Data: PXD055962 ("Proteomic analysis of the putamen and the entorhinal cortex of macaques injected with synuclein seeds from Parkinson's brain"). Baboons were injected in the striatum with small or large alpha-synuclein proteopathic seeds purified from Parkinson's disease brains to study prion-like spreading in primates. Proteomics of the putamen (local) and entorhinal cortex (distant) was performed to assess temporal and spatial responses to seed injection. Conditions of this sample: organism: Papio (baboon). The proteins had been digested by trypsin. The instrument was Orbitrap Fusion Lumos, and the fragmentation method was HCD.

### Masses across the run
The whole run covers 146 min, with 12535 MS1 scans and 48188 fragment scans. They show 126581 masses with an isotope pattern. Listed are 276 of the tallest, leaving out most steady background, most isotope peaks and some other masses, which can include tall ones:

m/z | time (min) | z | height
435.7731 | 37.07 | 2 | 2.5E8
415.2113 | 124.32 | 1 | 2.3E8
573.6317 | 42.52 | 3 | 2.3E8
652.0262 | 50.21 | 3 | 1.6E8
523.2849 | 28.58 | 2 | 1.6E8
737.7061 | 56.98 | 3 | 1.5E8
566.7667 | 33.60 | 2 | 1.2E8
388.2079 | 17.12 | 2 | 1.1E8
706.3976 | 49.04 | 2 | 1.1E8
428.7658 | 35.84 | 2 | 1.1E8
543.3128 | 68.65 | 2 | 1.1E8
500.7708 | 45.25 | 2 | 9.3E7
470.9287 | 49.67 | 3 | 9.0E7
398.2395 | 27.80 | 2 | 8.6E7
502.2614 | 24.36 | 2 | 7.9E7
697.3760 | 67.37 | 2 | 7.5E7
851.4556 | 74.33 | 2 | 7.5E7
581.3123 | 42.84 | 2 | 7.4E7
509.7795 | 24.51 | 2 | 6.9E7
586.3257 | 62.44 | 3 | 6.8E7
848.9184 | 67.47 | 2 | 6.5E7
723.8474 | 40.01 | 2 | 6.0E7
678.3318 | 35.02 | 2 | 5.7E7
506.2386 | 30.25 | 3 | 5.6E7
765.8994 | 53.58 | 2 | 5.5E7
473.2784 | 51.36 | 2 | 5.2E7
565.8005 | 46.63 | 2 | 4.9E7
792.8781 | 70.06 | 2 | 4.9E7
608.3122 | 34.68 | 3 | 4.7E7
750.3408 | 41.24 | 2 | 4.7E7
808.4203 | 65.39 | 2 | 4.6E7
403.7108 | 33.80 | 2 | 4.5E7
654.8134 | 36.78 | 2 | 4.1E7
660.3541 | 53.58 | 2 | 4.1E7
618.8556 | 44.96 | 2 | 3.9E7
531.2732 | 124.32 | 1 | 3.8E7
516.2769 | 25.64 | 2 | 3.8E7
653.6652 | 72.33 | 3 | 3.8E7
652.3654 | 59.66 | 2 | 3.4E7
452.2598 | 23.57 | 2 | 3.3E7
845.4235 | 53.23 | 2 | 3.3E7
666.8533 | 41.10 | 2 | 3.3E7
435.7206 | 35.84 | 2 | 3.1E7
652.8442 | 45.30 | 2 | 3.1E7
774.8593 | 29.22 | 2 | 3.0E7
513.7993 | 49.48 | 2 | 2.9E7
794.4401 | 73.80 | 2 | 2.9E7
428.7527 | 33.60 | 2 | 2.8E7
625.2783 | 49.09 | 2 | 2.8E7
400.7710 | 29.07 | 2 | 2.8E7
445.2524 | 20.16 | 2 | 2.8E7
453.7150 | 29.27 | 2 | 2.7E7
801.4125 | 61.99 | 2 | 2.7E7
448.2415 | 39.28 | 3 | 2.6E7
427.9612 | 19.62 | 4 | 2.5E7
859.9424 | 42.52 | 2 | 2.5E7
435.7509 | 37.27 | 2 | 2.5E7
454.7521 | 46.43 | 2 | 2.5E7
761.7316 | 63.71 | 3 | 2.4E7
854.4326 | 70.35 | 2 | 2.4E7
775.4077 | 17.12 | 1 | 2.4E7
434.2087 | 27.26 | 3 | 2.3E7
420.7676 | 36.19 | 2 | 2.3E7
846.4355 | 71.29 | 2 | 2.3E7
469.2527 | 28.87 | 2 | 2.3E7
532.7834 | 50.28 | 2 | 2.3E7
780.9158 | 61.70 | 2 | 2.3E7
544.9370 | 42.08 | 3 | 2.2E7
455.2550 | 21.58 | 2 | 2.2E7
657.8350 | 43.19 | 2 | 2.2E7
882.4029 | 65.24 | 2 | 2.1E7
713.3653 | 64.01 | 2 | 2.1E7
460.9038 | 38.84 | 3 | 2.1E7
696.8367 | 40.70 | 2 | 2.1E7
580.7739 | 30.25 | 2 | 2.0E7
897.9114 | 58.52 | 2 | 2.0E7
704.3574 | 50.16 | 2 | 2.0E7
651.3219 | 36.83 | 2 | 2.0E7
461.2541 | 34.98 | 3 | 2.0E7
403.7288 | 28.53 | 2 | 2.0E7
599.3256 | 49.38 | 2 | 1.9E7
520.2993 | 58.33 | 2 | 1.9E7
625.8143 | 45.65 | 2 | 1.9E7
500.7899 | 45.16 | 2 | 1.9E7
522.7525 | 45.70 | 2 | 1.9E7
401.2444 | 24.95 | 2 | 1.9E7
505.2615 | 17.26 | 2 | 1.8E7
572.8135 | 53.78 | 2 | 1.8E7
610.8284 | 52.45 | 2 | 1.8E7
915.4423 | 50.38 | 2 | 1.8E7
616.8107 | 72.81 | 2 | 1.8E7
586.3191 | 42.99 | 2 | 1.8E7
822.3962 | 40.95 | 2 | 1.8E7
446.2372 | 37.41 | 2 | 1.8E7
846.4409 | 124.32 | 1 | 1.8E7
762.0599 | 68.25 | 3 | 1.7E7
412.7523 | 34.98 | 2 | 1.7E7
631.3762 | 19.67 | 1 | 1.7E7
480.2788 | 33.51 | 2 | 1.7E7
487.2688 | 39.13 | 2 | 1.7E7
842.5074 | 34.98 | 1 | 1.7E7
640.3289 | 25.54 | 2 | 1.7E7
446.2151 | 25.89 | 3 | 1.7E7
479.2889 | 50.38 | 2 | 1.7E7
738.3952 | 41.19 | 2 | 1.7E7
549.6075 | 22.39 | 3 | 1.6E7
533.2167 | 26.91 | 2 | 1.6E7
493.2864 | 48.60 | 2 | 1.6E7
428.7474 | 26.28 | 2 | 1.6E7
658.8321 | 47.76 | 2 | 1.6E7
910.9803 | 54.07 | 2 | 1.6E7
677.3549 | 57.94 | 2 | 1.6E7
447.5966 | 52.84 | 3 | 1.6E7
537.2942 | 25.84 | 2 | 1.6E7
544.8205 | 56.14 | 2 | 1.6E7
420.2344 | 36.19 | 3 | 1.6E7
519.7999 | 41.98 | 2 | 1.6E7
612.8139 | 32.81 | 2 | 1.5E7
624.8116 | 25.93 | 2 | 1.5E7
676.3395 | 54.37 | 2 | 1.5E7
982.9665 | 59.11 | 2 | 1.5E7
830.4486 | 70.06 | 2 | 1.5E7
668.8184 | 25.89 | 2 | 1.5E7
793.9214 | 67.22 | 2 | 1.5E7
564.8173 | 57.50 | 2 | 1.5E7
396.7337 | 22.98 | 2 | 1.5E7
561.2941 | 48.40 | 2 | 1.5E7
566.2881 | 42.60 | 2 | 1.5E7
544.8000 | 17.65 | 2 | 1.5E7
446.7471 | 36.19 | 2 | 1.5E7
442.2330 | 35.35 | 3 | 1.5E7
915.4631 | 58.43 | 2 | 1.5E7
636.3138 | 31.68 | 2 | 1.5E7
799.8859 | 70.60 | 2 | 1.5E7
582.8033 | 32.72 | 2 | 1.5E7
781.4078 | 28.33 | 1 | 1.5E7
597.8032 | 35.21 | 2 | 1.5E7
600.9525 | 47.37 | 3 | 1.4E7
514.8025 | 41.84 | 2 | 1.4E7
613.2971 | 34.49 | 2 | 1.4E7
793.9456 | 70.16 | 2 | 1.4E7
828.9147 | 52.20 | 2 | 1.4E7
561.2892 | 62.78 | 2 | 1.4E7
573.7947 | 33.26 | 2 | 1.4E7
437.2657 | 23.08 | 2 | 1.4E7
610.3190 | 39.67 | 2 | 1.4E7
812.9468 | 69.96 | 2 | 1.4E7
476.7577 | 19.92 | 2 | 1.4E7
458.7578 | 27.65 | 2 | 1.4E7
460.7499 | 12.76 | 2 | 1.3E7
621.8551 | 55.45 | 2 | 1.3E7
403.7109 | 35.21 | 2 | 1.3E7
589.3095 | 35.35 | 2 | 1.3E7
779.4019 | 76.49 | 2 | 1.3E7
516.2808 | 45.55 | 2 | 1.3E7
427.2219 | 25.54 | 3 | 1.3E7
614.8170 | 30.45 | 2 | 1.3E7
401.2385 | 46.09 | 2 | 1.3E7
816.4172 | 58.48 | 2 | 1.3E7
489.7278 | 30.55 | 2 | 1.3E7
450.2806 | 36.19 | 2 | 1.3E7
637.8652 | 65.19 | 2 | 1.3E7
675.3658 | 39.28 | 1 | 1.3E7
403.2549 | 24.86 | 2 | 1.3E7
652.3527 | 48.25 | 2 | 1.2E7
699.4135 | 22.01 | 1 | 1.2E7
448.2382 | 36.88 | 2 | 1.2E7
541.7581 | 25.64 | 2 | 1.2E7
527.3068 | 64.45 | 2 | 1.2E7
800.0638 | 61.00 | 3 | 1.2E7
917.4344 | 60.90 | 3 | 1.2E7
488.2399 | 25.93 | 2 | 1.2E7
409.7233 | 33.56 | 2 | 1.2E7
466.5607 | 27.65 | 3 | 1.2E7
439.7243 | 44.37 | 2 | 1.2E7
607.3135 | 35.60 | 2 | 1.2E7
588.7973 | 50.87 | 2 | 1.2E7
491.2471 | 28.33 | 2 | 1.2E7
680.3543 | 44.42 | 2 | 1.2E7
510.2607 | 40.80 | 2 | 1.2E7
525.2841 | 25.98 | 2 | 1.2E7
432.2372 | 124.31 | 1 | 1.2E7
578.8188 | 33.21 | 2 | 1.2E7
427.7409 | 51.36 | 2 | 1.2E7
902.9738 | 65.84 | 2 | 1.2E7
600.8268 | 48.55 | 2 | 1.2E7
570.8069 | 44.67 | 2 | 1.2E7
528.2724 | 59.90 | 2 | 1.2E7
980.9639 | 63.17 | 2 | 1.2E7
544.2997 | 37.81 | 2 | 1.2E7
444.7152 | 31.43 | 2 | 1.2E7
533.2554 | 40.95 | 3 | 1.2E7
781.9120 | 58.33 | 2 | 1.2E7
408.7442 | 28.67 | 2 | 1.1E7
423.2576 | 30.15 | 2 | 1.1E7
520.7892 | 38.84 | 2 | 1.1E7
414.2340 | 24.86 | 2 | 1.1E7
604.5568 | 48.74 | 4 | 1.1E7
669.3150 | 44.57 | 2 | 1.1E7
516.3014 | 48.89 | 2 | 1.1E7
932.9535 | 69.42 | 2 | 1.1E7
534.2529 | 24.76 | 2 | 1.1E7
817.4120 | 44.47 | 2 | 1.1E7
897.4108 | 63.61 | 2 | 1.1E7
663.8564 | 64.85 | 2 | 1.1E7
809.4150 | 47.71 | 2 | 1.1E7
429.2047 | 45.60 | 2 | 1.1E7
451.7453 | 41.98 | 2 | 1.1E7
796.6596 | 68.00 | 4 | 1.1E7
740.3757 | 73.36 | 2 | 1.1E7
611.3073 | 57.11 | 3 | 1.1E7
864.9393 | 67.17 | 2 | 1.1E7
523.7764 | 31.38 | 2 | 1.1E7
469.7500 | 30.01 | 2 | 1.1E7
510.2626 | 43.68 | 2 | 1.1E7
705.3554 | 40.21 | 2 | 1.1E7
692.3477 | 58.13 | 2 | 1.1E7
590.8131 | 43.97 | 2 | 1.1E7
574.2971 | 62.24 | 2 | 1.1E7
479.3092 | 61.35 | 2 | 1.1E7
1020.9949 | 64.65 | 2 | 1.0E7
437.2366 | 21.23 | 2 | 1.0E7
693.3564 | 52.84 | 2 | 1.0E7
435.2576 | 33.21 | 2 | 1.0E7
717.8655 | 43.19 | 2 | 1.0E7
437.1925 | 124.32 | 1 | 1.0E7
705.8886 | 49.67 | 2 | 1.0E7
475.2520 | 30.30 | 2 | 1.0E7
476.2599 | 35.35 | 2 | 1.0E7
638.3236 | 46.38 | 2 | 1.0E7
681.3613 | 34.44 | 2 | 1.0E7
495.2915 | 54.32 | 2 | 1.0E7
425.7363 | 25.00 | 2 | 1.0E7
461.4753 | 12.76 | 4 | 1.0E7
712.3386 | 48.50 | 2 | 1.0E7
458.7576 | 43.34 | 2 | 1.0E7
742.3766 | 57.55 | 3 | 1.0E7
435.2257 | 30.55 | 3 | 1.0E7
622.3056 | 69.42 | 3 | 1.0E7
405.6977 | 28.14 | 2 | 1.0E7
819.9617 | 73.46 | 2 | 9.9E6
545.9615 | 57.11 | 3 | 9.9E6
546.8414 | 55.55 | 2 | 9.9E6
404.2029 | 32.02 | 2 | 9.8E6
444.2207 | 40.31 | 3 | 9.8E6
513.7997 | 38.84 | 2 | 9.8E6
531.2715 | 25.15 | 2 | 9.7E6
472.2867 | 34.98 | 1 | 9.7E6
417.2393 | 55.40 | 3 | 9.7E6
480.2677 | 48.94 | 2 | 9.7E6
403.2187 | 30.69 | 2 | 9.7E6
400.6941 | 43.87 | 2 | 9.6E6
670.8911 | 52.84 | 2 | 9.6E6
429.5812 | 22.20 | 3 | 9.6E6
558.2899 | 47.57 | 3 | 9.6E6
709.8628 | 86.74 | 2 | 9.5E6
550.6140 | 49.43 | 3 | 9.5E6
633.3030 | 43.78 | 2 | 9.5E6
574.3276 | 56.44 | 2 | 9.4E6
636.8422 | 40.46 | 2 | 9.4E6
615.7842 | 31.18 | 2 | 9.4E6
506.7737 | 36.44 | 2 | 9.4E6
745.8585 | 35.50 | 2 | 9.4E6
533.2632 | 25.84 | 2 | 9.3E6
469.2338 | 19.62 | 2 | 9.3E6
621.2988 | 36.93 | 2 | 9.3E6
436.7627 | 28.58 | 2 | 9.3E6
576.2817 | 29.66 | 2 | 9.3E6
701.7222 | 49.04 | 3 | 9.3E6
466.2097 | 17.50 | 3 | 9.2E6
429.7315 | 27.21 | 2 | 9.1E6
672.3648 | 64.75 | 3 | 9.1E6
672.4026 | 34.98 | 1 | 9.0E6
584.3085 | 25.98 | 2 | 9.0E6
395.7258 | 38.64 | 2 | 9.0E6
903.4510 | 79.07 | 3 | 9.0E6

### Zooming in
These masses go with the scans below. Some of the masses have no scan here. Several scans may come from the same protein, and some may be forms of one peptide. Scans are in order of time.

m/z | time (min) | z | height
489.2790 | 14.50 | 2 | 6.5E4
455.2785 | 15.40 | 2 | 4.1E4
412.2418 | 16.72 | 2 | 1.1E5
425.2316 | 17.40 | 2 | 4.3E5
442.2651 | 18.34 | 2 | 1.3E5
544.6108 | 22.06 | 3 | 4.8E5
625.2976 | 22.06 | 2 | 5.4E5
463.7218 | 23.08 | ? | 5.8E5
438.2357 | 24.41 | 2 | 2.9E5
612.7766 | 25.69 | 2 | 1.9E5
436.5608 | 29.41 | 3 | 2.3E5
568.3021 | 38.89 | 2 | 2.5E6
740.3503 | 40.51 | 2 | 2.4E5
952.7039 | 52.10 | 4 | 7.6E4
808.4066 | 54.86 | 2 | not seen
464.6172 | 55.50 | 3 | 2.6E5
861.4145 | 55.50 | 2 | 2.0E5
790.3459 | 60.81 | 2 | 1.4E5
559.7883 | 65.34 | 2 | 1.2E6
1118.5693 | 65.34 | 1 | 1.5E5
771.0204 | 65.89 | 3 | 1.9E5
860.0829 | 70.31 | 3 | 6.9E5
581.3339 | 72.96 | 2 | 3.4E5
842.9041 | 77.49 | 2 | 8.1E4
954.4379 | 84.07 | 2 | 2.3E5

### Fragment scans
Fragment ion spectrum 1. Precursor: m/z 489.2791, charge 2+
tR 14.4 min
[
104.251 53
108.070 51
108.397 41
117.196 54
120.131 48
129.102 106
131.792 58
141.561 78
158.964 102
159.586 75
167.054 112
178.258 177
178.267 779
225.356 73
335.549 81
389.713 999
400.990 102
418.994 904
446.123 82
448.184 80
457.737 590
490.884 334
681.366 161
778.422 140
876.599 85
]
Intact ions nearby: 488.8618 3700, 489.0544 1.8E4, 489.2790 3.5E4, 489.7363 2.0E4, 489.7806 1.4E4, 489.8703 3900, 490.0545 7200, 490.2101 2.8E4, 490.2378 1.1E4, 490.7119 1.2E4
Candidates:
* KAPPSQPPR (confidence 90%)
Source protein: Contactin-1 (CNTN1, A0A096MQ08, Papio anubis)
Marked peaks: {"389.71": "y7^2", "681.37": "y6", "778.42": "y7"}

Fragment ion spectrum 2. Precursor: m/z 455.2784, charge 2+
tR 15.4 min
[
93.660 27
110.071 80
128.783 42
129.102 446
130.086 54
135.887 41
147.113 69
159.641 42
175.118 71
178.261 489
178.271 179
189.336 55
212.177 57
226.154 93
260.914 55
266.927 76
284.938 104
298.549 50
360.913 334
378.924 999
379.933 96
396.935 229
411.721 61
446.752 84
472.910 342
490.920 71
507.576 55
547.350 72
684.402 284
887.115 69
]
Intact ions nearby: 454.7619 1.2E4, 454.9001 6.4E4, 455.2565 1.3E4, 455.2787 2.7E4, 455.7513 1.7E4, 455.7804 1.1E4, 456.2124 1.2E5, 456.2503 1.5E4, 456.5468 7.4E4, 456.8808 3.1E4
Candidates:
* KPVPLEAR (confidence 90%)
Source protein: Protein phosphatase 1 regulatory subunit 18 (PPP1R18, A0A096NLU9, Papio anubis)
Marked peaks: {"684.40": "y6", "226.15": "b2", "175.12": "y1"}

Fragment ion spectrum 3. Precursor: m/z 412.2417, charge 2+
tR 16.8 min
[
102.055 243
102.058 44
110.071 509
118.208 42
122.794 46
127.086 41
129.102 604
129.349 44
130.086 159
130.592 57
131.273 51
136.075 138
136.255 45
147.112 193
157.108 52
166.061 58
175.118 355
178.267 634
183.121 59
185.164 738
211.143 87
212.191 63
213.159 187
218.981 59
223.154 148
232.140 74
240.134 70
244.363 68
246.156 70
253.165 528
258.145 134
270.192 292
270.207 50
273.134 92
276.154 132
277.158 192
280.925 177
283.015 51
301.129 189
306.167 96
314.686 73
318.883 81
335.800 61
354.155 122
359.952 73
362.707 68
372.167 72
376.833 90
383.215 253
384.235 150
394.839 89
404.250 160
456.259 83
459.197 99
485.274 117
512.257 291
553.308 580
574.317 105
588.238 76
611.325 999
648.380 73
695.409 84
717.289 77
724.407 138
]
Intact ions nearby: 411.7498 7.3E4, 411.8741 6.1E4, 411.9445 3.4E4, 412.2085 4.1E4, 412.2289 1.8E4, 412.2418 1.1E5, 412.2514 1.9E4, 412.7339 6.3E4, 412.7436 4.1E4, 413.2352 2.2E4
Candidates:
* VIVEHAR (confidence 99%)
Source protein: Serine and arginine rich splicing factor 6 (SRSF6, A0A2I3M0Y8, Papio anubis)
Marked peaks: {"611.33": "y5", "185.16": "a2", "110.07": "immonium H", "175.12": "y1", "512.26": "y4", "383.22": "y3", "102.06": "immonium E", "213.16": "b2", "724.41": "y6", "306.17": "y5^2", "246.16": "y2", "362.71": "y6^2", "157.11": "y1-H2O"}
Another precursor seems to contribute: HYASEEIKEK (3+, m/z 411.87): y1 147.11, y2 276.15, b2 301.13, b3 372.17, y3 404.25, b4 459.20, b5 588.24

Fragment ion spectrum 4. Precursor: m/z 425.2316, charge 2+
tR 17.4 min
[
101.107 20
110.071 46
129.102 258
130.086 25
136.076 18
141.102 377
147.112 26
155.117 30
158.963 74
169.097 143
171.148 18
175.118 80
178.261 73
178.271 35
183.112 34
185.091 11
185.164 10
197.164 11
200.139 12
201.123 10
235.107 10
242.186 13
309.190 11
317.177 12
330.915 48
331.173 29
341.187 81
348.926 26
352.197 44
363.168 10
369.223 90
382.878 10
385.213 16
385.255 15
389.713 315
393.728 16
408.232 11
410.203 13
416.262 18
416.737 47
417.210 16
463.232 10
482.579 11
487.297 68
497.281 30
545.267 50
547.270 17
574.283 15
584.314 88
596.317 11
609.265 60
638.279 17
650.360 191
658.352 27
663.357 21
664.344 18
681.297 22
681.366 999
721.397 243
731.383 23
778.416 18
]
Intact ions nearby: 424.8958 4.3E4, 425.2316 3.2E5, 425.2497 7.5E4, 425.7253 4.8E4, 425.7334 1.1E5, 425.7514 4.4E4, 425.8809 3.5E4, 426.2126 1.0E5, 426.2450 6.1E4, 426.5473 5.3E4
Compared with scan 1, the neutral mass is about 128.10 Da lighter. The peaks in common include that scan's y6, y7 and y7^2.
Candidates:
* APPSQPPR (confidence 99%)
Source protein: Contactin-1 (CNTN1, A0A096MQ08, Papio anubis)
Marked peaks: {"681.37": "y6", "141.10": "a2", "389.71": "y7^2", "169.10": "b2", "369.22": "y3", "584.31": "y5", "341.19": "y6^2", "175.12": "y1", "352.20": "y3-NH3", "497.28": "y4", "663.36": "y6-H2O", "664.34": "y6-NH3", "778.42": "y7", "410.20": "int. PPSQ", "185.09": "int. PS", "463.23": "b5-H2O"}

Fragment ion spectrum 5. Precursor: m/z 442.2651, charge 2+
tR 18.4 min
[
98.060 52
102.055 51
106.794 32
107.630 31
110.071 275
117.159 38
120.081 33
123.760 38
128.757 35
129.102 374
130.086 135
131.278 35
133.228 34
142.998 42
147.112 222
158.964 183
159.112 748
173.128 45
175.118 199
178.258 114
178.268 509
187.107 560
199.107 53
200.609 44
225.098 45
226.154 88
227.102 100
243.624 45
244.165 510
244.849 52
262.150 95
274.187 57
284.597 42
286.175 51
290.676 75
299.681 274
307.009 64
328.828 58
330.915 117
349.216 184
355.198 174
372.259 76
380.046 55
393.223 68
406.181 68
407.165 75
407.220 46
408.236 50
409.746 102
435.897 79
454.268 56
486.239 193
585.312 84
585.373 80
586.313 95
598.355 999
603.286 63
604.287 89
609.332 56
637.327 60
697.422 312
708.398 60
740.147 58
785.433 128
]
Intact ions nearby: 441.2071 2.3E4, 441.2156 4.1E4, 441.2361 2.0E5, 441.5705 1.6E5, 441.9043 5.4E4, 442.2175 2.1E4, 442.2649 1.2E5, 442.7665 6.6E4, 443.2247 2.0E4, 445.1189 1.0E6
Candidates:
* SVVPEKPK (confidence 99%)
Source protein: Gamma-aminobutyric acid receptor subunit alpha-1 (GABRA1, A0A2I3LGH8, Papio anubis)
Marked peaks: {"598.36": "y5", "159.11": "a2", "187.11": "b2", "244.17": "y2", "129.10": "y1-H2O", "697.42": "y6", "299.68": "y5^2", "147.11": "y1", "349.22": "y6^2", "355.20": "int. PEK", "130.09": "y1-NH3", "227.10": "int. PE", "226.15": "y2-H2O", "372.26": "y3", "290.68": "y5-H2O^2", "454.27": "int. VPEK", "199.11": "int. PE-CO", "102.06": "immonium E", "286.18": "b3"}

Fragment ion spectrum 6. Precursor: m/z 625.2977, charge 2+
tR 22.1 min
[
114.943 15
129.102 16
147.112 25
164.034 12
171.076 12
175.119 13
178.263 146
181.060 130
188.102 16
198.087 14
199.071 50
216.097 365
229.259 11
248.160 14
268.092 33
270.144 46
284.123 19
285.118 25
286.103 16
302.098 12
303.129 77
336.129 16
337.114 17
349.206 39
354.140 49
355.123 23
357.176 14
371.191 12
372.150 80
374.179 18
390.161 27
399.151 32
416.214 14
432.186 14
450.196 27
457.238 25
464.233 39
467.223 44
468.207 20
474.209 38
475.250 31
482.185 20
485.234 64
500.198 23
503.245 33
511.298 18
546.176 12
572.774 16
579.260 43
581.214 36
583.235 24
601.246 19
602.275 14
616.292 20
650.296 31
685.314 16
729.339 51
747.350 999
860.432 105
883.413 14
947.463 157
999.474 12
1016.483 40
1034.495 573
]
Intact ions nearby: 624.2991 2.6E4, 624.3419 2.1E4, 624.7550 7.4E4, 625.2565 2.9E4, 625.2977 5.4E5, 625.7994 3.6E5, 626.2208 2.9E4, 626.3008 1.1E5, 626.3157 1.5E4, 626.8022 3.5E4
Candidates:
* SQSSLPADDTTK (confidence 99%)
Source protein: Adenylate kinase isoenzyme 5 (AK5, A0A096N7X5, Papio anubis)
Marked peaks: {"747.35": "y7", "1034.50": "y10", "216.10": "b2", "947.46": "y9", "860.43": "y8", "372.15": "b4-H2O", "303.13": "b3", "485.23": "b5-H2O", "729.34": "y7-H2O", "199.07": "b2-NH3", "579.26": "y5", "1016.48": "y10-H2O", "349.21": "y3", "464.23": "y4", "503.25": "b5", "475.25": "a5", "650.30": "y6", "390.16": "b4", "285.12": "b3-H2O", "147.11": "y1", "616.29": "parent-H2O^2", "284.12": "int. PAD", "601.25": "int. PADDTT", "374.18": "y7^2", "129.10": "y1-H2O", "188.10": "a2", "286.10": "b3-NH3", "572.77": "y11-H2O^2", "198.09": "b2-H2O", "248.16": "y2"}
Another precursor seems to contribute: ADDPTM(+15.99)GEGPDK (2+, m/z 624.76): b3 302.10, b4 399.15, y4 416.21, b5 500.20, y6 602.28

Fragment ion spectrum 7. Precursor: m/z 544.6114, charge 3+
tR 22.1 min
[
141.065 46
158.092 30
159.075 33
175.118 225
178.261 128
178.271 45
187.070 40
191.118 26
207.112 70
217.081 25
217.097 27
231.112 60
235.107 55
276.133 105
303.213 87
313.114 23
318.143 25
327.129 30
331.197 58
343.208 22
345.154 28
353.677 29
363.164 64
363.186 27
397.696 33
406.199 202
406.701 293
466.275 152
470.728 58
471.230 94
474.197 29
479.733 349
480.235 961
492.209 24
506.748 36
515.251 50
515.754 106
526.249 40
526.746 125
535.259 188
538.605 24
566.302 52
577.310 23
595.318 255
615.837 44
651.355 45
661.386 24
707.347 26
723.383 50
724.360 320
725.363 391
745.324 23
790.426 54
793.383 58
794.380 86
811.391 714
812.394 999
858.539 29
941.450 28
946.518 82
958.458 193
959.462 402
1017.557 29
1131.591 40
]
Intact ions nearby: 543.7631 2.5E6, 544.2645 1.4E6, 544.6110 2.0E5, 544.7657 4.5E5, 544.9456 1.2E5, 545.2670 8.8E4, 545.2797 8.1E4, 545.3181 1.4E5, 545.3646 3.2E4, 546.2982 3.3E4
Candidates: unidentified

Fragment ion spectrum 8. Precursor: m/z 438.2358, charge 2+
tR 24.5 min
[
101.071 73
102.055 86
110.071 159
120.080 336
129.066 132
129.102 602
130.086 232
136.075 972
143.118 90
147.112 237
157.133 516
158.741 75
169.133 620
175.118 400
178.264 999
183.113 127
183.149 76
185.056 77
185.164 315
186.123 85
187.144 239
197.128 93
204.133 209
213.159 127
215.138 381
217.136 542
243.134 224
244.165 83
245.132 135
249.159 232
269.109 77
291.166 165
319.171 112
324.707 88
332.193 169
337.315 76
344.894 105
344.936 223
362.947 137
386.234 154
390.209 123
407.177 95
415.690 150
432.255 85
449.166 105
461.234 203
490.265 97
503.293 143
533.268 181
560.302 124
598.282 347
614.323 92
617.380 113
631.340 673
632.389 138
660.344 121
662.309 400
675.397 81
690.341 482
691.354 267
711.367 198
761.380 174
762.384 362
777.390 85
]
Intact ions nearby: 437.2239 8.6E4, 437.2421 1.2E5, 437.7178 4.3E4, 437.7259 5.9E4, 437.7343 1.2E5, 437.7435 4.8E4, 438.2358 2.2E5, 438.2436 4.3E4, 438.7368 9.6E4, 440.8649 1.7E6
Candidates:
* LMAVEQGK (confidence 99%)
Source protein: N-terminal EF-hand calcium-binding protein 2 (NECAB2, A0A2I3LJM5, Papio anubis)
Marked peaks: {"631.34": "y6", "129.10": "y1-H2O", "217.14": "a2", "762.38": "y7", "147.11": "y1", "130.09": "y1-NH3", "204.13": "y2", "461.23": "y4", "332.19": "y3", "245.13": "b2", "560.30": "y5", "102.06": "immonium E", "186.12": "y2-H2O", "101.07": "immonium Q"}

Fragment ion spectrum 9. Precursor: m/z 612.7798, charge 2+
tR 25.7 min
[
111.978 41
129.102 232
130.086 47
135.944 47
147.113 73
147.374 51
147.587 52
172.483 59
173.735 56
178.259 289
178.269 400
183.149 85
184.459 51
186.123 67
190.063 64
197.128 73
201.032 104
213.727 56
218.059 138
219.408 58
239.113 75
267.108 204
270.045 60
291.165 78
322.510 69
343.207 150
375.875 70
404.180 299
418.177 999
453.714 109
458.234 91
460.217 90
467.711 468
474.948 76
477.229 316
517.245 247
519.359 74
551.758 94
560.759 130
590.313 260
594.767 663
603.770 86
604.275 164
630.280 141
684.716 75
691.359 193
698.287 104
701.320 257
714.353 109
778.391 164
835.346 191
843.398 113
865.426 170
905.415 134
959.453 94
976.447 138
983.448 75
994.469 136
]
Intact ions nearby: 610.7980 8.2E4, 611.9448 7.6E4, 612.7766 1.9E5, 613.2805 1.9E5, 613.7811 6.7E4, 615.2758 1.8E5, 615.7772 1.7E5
Candidates:
* TEESSTLGEGSK (confidence 99%)
Source protein: Neural cell adhesion molecule L1-like protein (CHL1, A0A096N2A7, Papio anubis)
Marked peaks: {"477.23": "y5", "590.31": "y6", "129.10": "y1-H2O", "691.36": "y7", "865.43": "y9", "778.39": "y8", "976.45": "y10-H2O", "994.47": "y10", "603.77": "parent-H2O^2", "291.17": "y3", "147.11": "y1", "130.09": "y1-NH3"}

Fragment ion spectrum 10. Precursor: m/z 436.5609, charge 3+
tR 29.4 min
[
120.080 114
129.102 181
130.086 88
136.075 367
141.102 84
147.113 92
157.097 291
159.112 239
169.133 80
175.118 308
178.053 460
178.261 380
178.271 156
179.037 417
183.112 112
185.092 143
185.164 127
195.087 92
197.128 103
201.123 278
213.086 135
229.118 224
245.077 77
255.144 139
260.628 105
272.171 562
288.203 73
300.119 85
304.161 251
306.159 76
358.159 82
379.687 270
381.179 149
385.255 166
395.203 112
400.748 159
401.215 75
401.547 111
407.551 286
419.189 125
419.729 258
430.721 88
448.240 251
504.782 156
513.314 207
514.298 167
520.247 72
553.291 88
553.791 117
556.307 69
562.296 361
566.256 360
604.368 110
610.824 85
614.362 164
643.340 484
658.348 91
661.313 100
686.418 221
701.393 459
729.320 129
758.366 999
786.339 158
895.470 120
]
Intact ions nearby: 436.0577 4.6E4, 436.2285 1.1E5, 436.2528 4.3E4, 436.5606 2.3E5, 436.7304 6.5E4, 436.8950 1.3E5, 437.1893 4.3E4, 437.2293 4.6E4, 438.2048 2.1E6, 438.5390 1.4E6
Candidates:
* SPDLGHSTQIPR (confidence 99%)
Source protein: Phosphofurin acidic cluster sorting protein 1 (PACS1, A0A2I3N9U9, Papio anubis)
Marked peaks: {"272.17": "y2", "701.39": "y6", "562.30": "y10^2", "175.12": "y1", "157.10": "a2", "407.55": "y11^3", "419.73": "y7^2", "448.24": "y8^2", "513.31": "y4", "385.26": "y3", "614.36": "y5", "504.78": "y9^2", "185.09": "b2", "255.14": "y2-NH3", "895.47": "y8", "553.79": "y10-H2O^2 M+1", "395.20": "int. LGHS", "553.29": "y10-H2O^2", "300.12": "b3", "610.82": "y11^2", "520.25": "int. PDLGH"}
Another precursor seems to contribute: SGYFDER (2+, m/z 437.19): y2 304.16, y3 419.19, y4 566.26, y5 729.32, y6 786.34

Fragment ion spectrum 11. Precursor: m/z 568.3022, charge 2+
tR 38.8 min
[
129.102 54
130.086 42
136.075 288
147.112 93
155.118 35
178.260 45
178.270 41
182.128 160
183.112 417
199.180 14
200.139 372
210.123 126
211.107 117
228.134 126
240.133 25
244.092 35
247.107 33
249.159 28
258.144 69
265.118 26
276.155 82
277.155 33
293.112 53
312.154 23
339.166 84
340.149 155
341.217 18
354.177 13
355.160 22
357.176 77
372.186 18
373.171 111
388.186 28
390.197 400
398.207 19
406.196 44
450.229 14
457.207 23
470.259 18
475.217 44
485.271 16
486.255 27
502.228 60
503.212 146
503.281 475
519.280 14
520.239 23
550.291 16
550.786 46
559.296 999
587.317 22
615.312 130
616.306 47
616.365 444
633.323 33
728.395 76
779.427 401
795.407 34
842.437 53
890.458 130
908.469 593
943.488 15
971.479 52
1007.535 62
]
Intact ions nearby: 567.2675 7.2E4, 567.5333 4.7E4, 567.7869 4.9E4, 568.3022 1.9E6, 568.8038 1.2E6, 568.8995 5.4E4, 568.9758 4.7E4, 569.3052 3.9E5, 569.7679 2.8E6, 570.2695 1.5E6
Candidates:
* QVEYLINEK (confidence 99%)
Source protein: Aspartate aminotransferase (GOT1, A0A096P648, Papio anubis)
Marked peaks: {"559.30": "parent-H2O^2", "908.47": "y7", "503.28": "y4", "616.37": "y5", "779.43": "y6", "390.20": "y3", "200.14": "a2", "136.08": "immonium Y", "340.15": "b3-NH3", "503.21": "b4-NH3", "615.31": "b5-H2O", "890.46": "y7-H2O", "228.13": "b2", "210.12": "b2-H2O", "211.11": "b2-NH3", "373.17": "y3-NH3", "147.11": "y1", "339.17": "b3-H2O", "276.16": "y2", "357.18": "b3", "728.40": "b6-H2O", "258.14": "y2-H2O", "1007.54": "y8", "502.23": "b4-H2O", "129.10": "y1-H2O", "293.11": "int. EY", "842.44": "b7-H2O", "971.48": "b8-H2O", "406.20": "int. EYL", "130.09": "y1-NH3", "244.09": "int. NE", "633.32": "b5", "277.16": "int. YL", "249.16": "int. YL-CO", "388.19": "int. EYL-H2O", "486.26": "y4-NH3", "265.12": "int. EY-CO", "520.24": "b4", "372.19": "y3-H2O", "341.22": "int. LIN", "470.26": "int. LINE", "485.27": "y4-H2O", "519.28": "int. EYLI"}

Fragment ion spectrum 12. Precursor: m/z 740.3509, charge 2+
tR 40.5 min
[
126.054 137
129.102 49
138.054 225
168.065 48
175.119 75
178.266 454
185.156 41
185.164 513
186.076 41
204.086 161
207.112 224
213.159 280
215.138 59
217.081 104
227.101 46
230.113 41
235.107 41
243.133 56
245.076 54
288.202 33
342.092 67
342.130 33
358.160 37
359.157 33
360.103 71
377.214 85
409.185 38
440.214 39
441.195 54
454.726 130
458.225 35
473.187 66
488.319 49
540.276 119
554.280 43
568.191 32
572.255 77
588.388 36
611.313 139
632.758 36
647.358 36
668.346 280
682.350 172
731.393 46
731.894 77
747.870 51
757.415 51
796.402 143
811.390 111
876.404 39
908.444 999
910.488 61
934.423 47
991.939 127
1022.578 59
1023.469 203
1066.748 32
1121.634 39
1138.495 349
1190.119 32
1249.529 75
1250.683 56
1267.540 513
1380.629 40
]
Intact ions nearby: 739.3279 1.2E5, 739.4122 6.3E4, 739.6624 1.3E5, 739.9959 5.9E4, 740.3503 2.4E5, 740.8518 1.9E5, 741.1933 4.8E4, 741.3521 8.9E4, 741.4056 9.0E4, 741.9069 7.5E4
Candidates:
* VLEDDPEAAYTTR (confidence 99%)
Source protein: receptor protein-tyrosine kinase (EPHA4, A0A096MZK5, Papio anubis)
Marked peaks: {"908.44": "y8", "185.16": "a2", "1267.54": "y11", "1138.50": "y10", "213.16": "b2", "207.11": "int. AY-CO", "1023.47": "y9", "682.35": "y6", "611.31": "y5", "454.73": "y8^2", "540.28": "y4", "811.39": "y7", "217.08": "int. ED-CO", "377.21": "y3", "572.26": "b5", "1249.53": "y11-H2O", "175.12": "y1", "360.10": "int. EDD", "342.09": "int. EDD-H2O", "473.19": "int. LEDD", "215.14": "int. LE-CO", "243.13": "int. LE", "245.08": "int. ED", "227.10": "int. PE", "235.11": "int. AY", "1380.63": "y12", "358.16": "int. LED", "342.13": "int. DPE"}
Another precursor seems to contribute: QTEVLLQPNPNAR (2+, m/z 740.40): b2 230.11, b3 359.16, b4 458.23, y6 668.35, y7 796.40, y9 1022.58, y10 1121.63, y11 1250.68

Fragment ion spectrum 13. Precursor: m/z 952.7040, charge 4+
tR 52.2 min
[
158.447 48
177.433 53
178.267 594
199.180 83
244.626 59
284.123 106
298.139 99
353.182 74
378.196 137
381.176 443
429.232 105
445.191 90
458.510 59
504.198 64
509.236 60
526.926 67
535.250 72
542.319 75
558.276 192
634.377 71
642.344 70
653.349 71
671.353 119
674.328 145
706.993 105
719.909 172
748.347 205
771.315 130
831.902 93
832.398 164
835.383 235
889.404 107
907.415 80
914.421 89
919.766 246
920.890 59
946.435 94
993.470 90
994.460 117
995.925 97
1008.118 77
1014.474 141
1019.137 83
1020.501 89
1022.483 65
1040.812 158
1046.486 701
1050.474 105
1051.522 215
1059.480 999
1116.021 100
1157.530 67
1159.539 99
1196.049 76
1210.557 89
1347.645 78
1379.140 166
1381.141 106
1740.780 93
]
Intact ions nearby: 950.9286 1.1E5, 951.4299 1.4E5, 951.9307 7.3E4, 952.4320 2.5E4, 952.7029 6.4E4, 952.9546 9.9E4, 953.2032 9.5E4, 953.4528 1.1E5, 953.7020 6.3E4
Candidates:
* LLDSLEPPGEPGPSTSIPENDTVDGREEKPASDSSGK (confidence 90%)
Source protein: Trafficking from ER to golgi regulator (TFG, A0A2I3M8B5, Papio anubis)
Marked peaks: {"1059.48": "y20^2", "1046.49": "y31^3", "381.18": "int. EPPG", "919.77": "y27^3", "1051.52": "b10", "748.35": "y8", "1379.14": "y27^2", "832.40": "y16^2 M+1", "674.33": "y13^2", "378.20": "y4", "671.35": "b6", "889.40": "y17^2", "284.12": "int. PGE", "1050.47": "y20-H2O^2", "429.23": "b4", "1116.02": "y21^2", "1159.54": "y22^2", "946.44": "y18^2", "831.90": "y16^2", "445.19": "int. DSLE", "199.18": "a2", "1347.65": "y13", "542.32": "b5", "535.25": "int. PPGEPG", "653.35": "b6-H2O"}

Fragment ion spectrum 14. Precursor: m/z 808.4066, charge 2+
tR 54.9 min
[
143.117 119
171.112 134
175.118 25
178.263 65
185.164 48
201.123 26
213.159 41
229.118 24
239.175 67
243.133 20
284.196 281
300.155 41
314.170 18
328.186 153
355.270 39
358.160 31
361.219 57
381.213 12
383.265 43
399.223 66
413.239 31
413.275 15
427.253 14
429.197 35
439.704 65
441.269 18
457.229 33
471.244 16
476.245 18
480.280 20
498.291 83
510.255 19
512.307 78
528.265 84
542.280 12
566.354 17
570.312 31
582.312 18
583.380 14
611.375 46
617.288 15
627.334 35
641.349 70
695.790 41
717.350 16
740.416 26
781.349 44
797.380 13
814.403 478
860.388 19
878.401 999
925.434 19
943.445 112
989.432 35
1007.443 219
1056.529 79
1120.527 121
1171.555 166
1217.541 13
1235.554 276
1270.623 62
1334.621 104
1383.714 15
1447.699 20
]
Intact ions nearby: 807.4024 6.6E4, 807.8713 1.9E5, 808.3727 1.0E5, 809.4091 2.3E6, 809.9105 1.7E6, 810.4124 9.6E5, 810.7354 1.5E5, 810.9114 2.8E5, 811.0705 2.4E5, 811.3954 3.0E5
Candidates:
* (+42.01)-SVLDALWEDRDVR (confidence 90%)
Source protein: Bardet-Biedl syndrome 5 protein homolog (KLHL41, A0A096NZB9, Papio anubis)
Marked peaks: {"528.27": "b5", "641.35": "b6", "457.23": "b4", "201.12": "a2", "175.12": "y1", "229.12": "b2", "510.26": "b5-H2O"}

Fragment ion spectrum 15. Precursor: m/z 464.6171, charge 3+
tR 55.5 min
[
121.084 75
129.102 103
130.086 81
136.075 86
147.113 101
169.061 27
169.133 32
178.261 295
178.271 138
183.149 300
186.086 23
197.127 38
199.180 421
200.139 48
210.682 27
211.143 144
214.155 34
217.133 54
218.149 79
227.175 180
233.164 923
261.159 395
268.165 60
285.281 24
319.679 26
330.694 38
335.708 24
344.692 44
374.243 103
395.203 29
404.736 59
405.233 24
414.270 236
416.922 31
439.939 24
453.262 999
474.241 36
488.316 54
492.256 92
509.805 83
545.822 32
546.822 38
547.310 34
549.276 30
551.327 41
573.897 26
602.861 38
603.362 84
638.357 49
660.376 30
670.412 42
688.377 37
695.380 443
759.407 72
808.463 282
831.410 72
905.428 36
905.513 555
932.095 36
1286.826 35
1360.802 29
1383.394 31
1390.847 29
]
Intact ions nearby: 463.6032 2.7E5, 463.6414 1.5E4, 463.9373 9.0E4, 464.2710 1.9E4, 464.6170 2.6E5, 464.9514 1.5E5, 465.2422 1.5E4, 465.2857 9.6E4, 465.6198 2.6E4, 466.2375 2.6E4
Candidates:
* FLIIPLGSHPVAK (confidence 99%)
Source protein: Phosphofurin acidic cluster sorting protein 1 (PACS1, A0A2I3N9U9, Papio anubis)
Marked peaks: {"453.26": "y9^2", "233.16": "a2", "905.51": "y9", "695.38": "y7", "199.18": "int. LI-CO", "261.16": "b2", "183.15": "int. IP-CO", "808.46": "y8", "414.27": "y4", "227.18": "int. LI", "211.14": "int. IP", "129.10": "y1-H2O", "374.24": "b3", "147.11": "y1", "492.26": "int. PLGSH", "509.81": "y10^2", "130.09": "y1-NH3", "218.15": "y2", "268.17": "int. PLG", "404.74": "y8^2", "638.36": "y6", "200.14": "y2-H2O", "551.33": "y5", "197.13": "int. PV", "169.13": "int. PV-CO", "395.20": "int. LGSH", "319.68": "y6^2"}

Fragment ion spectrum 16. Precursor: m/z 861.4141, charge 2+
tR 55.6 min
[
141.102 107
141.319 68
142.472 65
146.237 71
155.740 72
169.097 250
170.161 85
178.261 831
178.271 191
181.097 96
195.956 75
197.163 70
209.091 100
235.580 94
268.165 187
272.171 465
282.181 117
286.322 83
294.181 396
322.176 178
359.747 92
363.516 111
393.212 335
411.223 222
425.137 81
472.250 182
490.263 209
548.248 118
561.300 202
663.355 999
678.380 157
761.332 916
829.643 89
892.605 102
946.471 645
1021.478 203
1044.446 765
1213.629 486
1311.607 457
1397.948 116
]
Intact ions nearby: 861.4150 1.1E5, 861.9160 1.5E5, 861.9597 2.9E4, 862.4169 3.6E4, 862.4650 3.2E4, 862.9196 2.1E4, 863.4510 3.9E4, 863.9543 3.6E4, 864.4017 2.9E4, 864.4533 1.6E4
Candidates:
* EPLAPAVPADPGPAS(+79.97)PR (confidence 90%)
Source protein: N-terminal EF-hand calcium-binding protein 2 (NECAB2, A0A2I3LJM5, Papio anubis)
Marked peaks: {"663.36": "y7-H3PO4", "761.33": "y7", "1044.45": "y10", "946.47": "y10-H3PO4", "1213.63": "y13-H3PO4", "272.17": "y2", "1311.61": "y13", "393.21": "b4-H2O", "169.10": "int. AP", "411.22": "b4", "490.26": "b5-H2O", "561.30": "b6-H2O", "268.17": "int. PAV", "322.18": "b3-H2O", "678.38": "b7", "282.18": "int. PLA", "141.10": "int. AP-CO", "209.09": "b2-H2O"}

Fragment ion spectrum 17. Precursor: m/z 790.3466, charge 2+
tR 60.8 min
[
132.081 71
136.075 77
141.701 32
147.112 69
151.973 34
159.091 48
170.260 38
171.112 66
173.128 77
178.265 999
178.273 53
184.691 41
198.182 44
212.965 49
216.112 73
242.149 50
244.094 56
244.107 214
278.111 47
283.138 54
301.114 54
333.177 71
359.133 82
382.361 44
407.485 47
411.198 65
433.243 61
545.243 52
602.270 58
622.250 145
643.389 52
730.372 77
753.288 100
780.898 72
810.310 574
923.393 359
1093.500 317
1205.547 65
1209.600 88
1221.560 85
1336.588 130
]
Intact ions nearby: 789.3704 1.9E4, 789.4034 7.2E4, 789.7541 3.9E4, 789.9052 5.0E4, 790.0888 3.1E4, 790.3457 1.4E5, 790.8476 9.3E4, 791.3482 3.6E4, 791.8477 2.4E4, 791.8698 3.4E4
Candidates:
* GWDQGLLGMC(+57.02)EGEK (confidence 99%)
Source protein: peptidylprolyl isomerase (FKBP2, A0A2I3M9P3, Papio anubis)
Marked peaks: {"810.31": "y7", "923.39": "y8", "1093.50": "y10", "244.11": "b2", "622.25": "y5", "1336.59": "y12", "753.29": "y6", "1221.56": "y11", "359.13": "b3", "216.11": "a2", "333.18": "y3", "147.11": "y1", "171.11": "int. GL", "244.09": "int. DQ", "301.11": "int. DQG", "159.09": "immonium W"}

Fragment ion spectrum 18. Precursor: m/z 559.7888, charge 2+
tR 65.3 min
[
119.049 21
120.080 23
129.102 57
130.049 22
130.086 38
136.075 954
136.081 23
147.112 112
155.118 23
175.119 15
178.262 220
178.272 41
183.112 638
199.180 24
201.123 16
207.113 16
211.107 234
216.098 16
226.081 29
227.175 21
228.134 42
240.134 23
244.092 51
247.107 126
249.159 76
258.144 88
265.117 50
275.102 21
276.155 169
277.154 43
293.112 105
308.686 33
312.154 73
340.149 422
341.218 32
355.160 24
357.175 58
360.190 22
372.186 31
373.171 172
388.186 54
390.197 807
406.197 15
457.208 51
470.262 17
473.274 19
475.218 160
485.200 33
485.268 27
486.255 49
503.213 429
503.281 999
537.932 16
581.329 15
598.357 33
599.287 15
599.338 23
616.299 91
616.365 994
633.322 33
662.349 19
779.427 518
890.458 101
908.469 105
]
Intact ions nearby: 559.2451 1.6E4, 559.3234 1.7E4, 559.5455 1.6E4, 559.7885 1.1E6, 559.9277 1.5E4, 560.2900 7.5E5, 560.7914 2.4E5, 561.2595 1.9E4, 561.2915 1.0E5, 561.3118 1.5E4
Relative to scan 11, this peptide measures about 17.03 Da lighter. Shared peaks include scan 11's y1, y2, y3, y4, y5, y6 and y7. Moved by the same mass: that scan's b2 to 211.11, b3 to 340.15, b4 to 503.21, b5 to 616.30.
Candidates:
* (-17.03)-QVEYLINEK (confidence 99%)
Source protein: Aspartate aminotransferase (GOT1, A0A096P648, Papio anubis)
Marked peaks: {"503.28": "y4", "616.37": "y5", "136.08": "immonium Y", "390.20": "y3", "183.11": "a2", "779.43": "y6", "503.21": "b4", "340.15": "b3", "211.11": "b2", "373.17": "y3-NH3", "276.16": "y2", "475.22": "a4", "147.11": "y1", "908.47": "y7", "293.11": "int. EY", "890.46": "y7-H2O", "616.30": "b5", "258.14": "y2-H2O", "249.16": "int. YL-CO", "312.15": "a3", "357.18": "int. INE", "129.10": "y1-H2O", "388.19": "int. EYL-H2O", "244.09": "int. NE", "265.12": "int. EY-CO", "486.26": "y4-NH3", "277.15": "int. YL", "228.13": "int. IN", "130.09": "y1-NH3", "598.36": "y5-H2O", "485.20": "b4-H2O", "308.69": "y5^2", "341.22": "int. LIN", "372.19": "y3-H2O", "226.08": "int. NE-H2O", "485.27": "y4-H2O", "199.18": "int. LI-CO", "599.34": "y5-NH3", "227.18": "int. LI", "275.10": "int. EY-H2O", "470.26": "int. LINE", "216.10": "int. NE-CO", "406.20": "int. EYL"}

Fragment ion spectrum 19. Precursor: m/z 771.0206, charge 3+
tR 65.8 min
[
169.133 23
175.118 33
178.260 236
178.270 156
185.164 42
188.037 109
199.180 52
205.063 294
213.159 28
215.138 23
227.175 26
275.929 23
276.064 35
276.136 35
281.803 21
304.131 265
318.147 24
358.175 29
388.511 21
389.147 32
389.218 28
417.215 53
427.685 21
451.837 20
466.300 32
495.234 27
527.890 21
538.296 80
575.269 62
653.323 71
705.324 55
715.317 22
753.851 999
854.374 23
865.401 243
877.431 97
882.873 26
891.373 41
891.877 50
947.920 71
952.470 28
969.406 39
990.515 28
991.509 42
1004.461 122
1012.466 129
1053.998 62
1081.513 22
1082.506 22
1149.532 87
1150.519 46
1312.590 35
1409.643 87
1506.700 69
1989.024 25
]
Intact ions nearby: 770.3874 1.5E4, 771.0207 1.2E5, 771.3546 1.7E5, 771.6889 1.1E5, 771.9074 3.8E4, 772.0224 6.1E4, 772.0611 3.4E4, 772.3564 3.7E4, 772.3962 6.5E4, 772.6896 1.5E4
Candidates:
* GM(+15.99)VLLC(+57.02)DPPYHFPDDLSYR (confidence 99%)
Source protein: Contactin-1 (CNTN1, A0A096MQ08, Papio anubis)
Marked peaks: {"753.85": "y12^2", "205.06": "b2", "304.13": "b3", "865.40": "y7", "1012.47": "y8", "1004.46": "y16^2", "1149.53": "y9", "1409.64": "y11", "538.30": "y4", "653.32": "y5", "947.92": "y15^2", "1506.70": "y12", "1054.00": "y17^2", "575.27": "y9^2", "705.32": "y11^2", "417.22": "b4", "199.18": "int. LL-CO", "891.88": "y14^2 M+1", "185.16": "int. VL-CO", "891.37": "y14^2", "276.06": "int. C(+57.02)D", "1312.59": "y10", "276.14": "a3", "175.12": "y1", "389.15": "int. LC(+57.02)D", "466.30": "b5-CH4SO", "358.18": "int. PPY", "389.22": "a4", "213.16": "int. VL", "495.23": "int. PPYH", "882.87": "y14-NH3^2", "227.18": "int. LL"}

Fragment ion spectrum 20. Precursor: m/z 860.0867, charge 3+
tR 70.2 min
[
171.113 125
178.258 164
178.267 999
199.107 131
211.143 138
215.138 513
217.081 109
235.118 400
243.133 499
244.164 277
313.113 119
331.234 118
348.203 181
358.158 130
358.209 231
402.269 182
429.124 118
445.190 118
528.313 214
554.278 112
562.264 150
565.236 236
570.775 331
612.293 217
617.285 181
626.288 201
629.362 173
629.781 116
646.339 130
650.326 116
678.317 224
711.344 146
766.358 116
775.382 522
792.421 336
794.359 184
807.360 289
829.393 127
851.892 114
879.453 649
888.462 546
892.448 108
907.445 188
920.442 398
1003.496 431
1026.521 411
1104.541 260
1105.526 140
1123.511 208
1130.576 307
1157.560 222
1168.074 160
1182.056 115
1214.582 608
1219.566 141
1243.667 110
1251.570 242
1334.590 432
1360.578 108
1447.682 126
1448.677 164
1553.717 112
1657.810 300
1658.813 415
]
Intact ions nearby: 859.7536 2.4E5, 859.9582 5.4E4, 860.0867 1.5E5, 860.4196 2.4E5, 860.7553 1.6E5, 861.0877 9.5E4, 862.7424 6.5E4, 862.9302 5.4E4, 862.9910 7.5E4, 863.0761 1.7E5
Candidates:
* TPGTWNHITDQIGMFSYTGLNPK (confidence 99%)
Source protein: Aspartate aminotransferase (GOT1, A0A096P648, Papio anubis)
Marked peaks: {"879.45": "y8", "1214.58": "y11", "1026.52": "y9", "792.42": "y7", "570.78": "y10-NH3^2", "244.16": "y2", "1251.57": "b11", "358.21": "y3", "1157.56": "y10", "528.31": "y5", "1123.51": "b10", "626.29": "b11^2", "907.45": "b8", "794.36": "b7", "617.29": "b11-H2O^2", "629.36": "y6", "562.26": "b10^2", "711.34": "b13^2", "199.11": "b2", "171.11": "a2", "766.36": "a7", "1182.06": "y21-NH3^2", "1553.72": "y14-NH3"}
Another precursor seems to contribute: IEDSQPHIPLIDDTDLEEDAALK (3+, m/z 859.75): b2 243.13, y3 331.23, b3 358.16, y4 402.27, b4 445.19, y6 646.34, y7 775.38, b7 807.36, y8 888.46, b8 920.44, y9 1003.50, y10 1104.54, b10 1130.58, y11 1219.57, b11 1243.67, y12 1334.59, y13 1447.68, y15 1657.81

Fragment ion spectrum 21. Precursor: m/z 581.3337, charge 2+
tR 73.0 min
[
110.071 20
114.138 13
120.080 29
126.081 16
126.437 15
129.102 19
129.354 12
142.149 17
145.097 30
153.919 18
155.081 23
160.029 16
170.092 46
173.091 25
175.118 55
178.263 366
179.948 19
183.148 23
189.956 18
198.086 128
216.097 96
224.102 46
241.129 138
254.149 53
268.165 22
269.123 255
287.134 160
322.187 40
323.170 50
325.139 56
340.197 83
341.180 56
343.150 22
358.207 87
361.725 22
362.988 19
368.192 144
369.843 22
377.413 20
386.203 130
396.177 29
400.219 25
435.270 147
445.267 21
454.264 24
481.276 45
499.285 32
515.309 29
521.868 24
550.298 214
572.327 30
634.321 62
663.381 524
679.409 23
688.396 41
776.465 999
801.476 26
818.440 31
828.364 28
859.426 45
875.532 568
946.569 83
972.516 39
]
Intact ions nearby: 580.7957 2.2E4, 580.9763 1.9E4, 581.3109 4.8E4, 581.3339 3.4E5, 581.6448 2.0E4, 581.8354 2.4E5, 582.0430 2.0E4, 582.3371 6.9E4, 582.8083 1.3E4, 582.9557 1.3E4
Candidates:
* GGTAVILDIFR (confidence 99%)
Source protein: N-terminal EF-hand calcium-binding protein 2 (NECAB2, A0A2I3LJM5, Papio anubis)
Marked peaks: {"776.47": "y6", "875.53": "y7", "663.38": "y5", "269.12": "b4-H2O", "550.30": "y4", "287.13": "b4", "435.27": "y3", "368.19": "b5-H2O", "386.20": "b5", "198.09": "b3-H2O", "216.10": "b3", "358.21": "a5", "946.57": "y8", "175.12": "y1", "481.28": "b6-H2O", "322.19": "y2", "499.29": "b6", "572.33": "parent-H2O^2", "145.10": "int. TA-CO", "120.08": "immonium F", "515.31": "y9-H2O^2", "173.09": "int. TA", "155.08": "int. TA-H2O"}

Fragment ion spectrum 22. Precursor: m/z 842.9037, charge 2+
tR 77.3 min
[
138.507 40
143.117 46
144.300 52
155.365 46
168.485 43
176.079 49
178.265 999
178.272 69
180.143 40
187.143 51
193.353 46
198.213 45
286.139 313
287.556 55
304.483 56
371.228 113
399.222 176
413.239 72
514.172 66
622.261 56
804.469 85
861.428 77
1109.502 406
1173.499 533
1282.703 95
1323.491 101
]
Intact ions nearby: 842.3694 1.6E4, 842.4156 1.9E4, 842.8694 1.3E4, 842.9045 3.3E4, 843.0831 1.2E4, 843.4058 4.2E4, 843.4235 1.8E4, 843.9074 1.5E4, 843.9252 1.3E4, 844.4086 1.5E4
Candidates:
* AVDLIPWM(+15.99)EYEFR (confidence 90%)
Source protein: Contactin-1 (CNTN1, A0A096MQ08, Papio anubis)
Marked peaks: {"1173.50": "y8", "1109.50": "y8-CH4SO", "286.14": "b3", "399.22": "b4", "371.23": "a4", "143.12": "a2"}

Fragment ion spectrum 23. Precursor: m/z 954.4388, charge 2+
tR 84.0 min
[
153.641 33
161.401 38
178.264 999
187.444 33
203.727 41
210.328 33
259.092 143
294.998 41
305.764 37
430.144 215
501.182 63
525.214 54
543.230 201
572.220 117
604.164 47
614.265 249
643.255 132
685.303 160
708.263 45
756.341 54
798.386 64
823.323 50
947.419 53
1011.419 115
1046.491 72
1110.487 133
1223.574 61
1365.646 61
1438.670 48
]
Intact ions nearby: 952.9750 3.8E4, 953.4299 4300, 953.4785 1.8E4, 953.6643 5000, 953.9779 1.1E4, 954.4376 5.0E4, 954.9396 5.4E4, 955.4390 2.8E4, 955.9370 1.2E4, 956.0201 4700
Candidates:
* (+27.99)-GWDQGLLGM(+15.99)C(+57.02)EGEKRK (confidence 35%)
Source protein: peptidylprolyl isomerase (FKBP2, A0A2I3M9P3, Papio anubis), if the peptide is right
Marked peaks: {"685.30": "b6", "1110.49": "y9", "572.22": "b5", "798.39": "b7", "1223.57": "y10"}

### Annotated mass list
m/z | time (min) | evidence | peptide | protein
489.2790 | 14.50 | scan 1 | KAPPSQPPR | CNTN1
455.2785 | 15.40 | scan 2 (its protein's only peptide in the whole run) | KPVPLEAR | PPP1R18 (rests on one peptide)
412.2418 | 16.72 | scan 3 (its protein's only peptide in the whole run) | VIVEHAR | SRSF6 (rests on one peptide)
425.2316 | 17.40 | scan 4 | APPSQPPR | CNTN1
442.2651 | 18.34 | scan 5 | SVVPEKPK | GABRA1
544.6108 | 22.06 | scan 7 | unassigned | -
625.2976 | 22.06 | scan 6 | SQSSLPADDTTK | AK5
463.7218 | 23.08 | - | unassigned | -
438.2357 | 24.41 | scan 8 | LMAVEQGK | NECAB2
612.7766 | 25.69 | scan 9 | TEESSTLGEGSK | CHL1
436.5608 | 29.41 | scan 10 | SPDLGHSTQIPR | PACS1
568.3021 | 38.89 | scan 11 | QVEYLINEK | GOT1
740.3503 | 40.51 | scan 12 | VLEDDPEAAYTTR | EPHA4
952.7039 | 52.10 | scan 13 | LLDSLEPPGEPGPSTSIPENDTVDGREEKPASDSSGK | TFG
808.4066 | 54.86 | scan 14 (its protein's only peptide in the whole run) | (+42.01)-SVLDALWEDRDVR | KLHL41 (rests on one peptide)
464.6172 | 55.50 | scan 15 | FLIIPLGSHPVAK | PACS1
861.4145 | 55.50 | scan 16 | EPLAPAVPADPGPAS(+79.97)PR | NECAB2
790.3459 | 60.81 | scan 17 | GWDQGLLGMC(+57.02)EGEK | FKBP2
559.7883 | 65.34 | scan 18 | (-17.03)-QVEYLINEK | GOT1
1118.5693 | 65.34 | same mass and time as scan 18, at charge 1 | (-17.03)-QVEYLINEK | GOT1
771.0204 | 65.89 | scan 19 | GM(+15.99)VLLC(+57.02)DPPYHFPDDLSYR | CNTN1
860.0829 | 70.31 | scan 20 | TPGTWNHITDQIGMFSYTGLNPK | GOT1
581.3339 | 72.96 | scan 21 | GGTAVILDIFR | NECAB2
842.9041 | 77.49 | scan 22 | AVDLIPWM(+15.99)EYEFR | CNTN1
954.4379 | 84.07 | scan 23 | (+27.99)-GWDQGLLGM(+15.99)C(+57.02)EGEKRK (only a guess) | FKBP2, if the peptide is right

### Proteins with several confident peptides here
- Scans 1, 4, 19 and 22: 4 peptides of Contactin-1 (CNTN1, A0A096MQ08, Papio anubis). These scans cover residues 187-205, 702-714 and 936-944 of its 1069 residues.
- Scans 8, 16 and 21: 3 peptides of N-terminal EF-hand calcium-binding protein 2 (NECAB2, A0A2I3LJM5, Papio anubis). These scans cover residues 43-70 and 227-234 of its 386 residues.
- Scans 10 and 15: 2 peptides of Phosphofurin acidic cluster sorting protein 1 (PACS1, A0A2I3N9U9, Papio anubis). These scans cover residues 534-545 and 659-671 of its 963 residues.
- Scans 11, 18 and 20: 2 peptides of Aspartate aminotransferase (GOT1, A0A096P648, Papio anubis). These scans cover residues 347-378 of its 413 residues.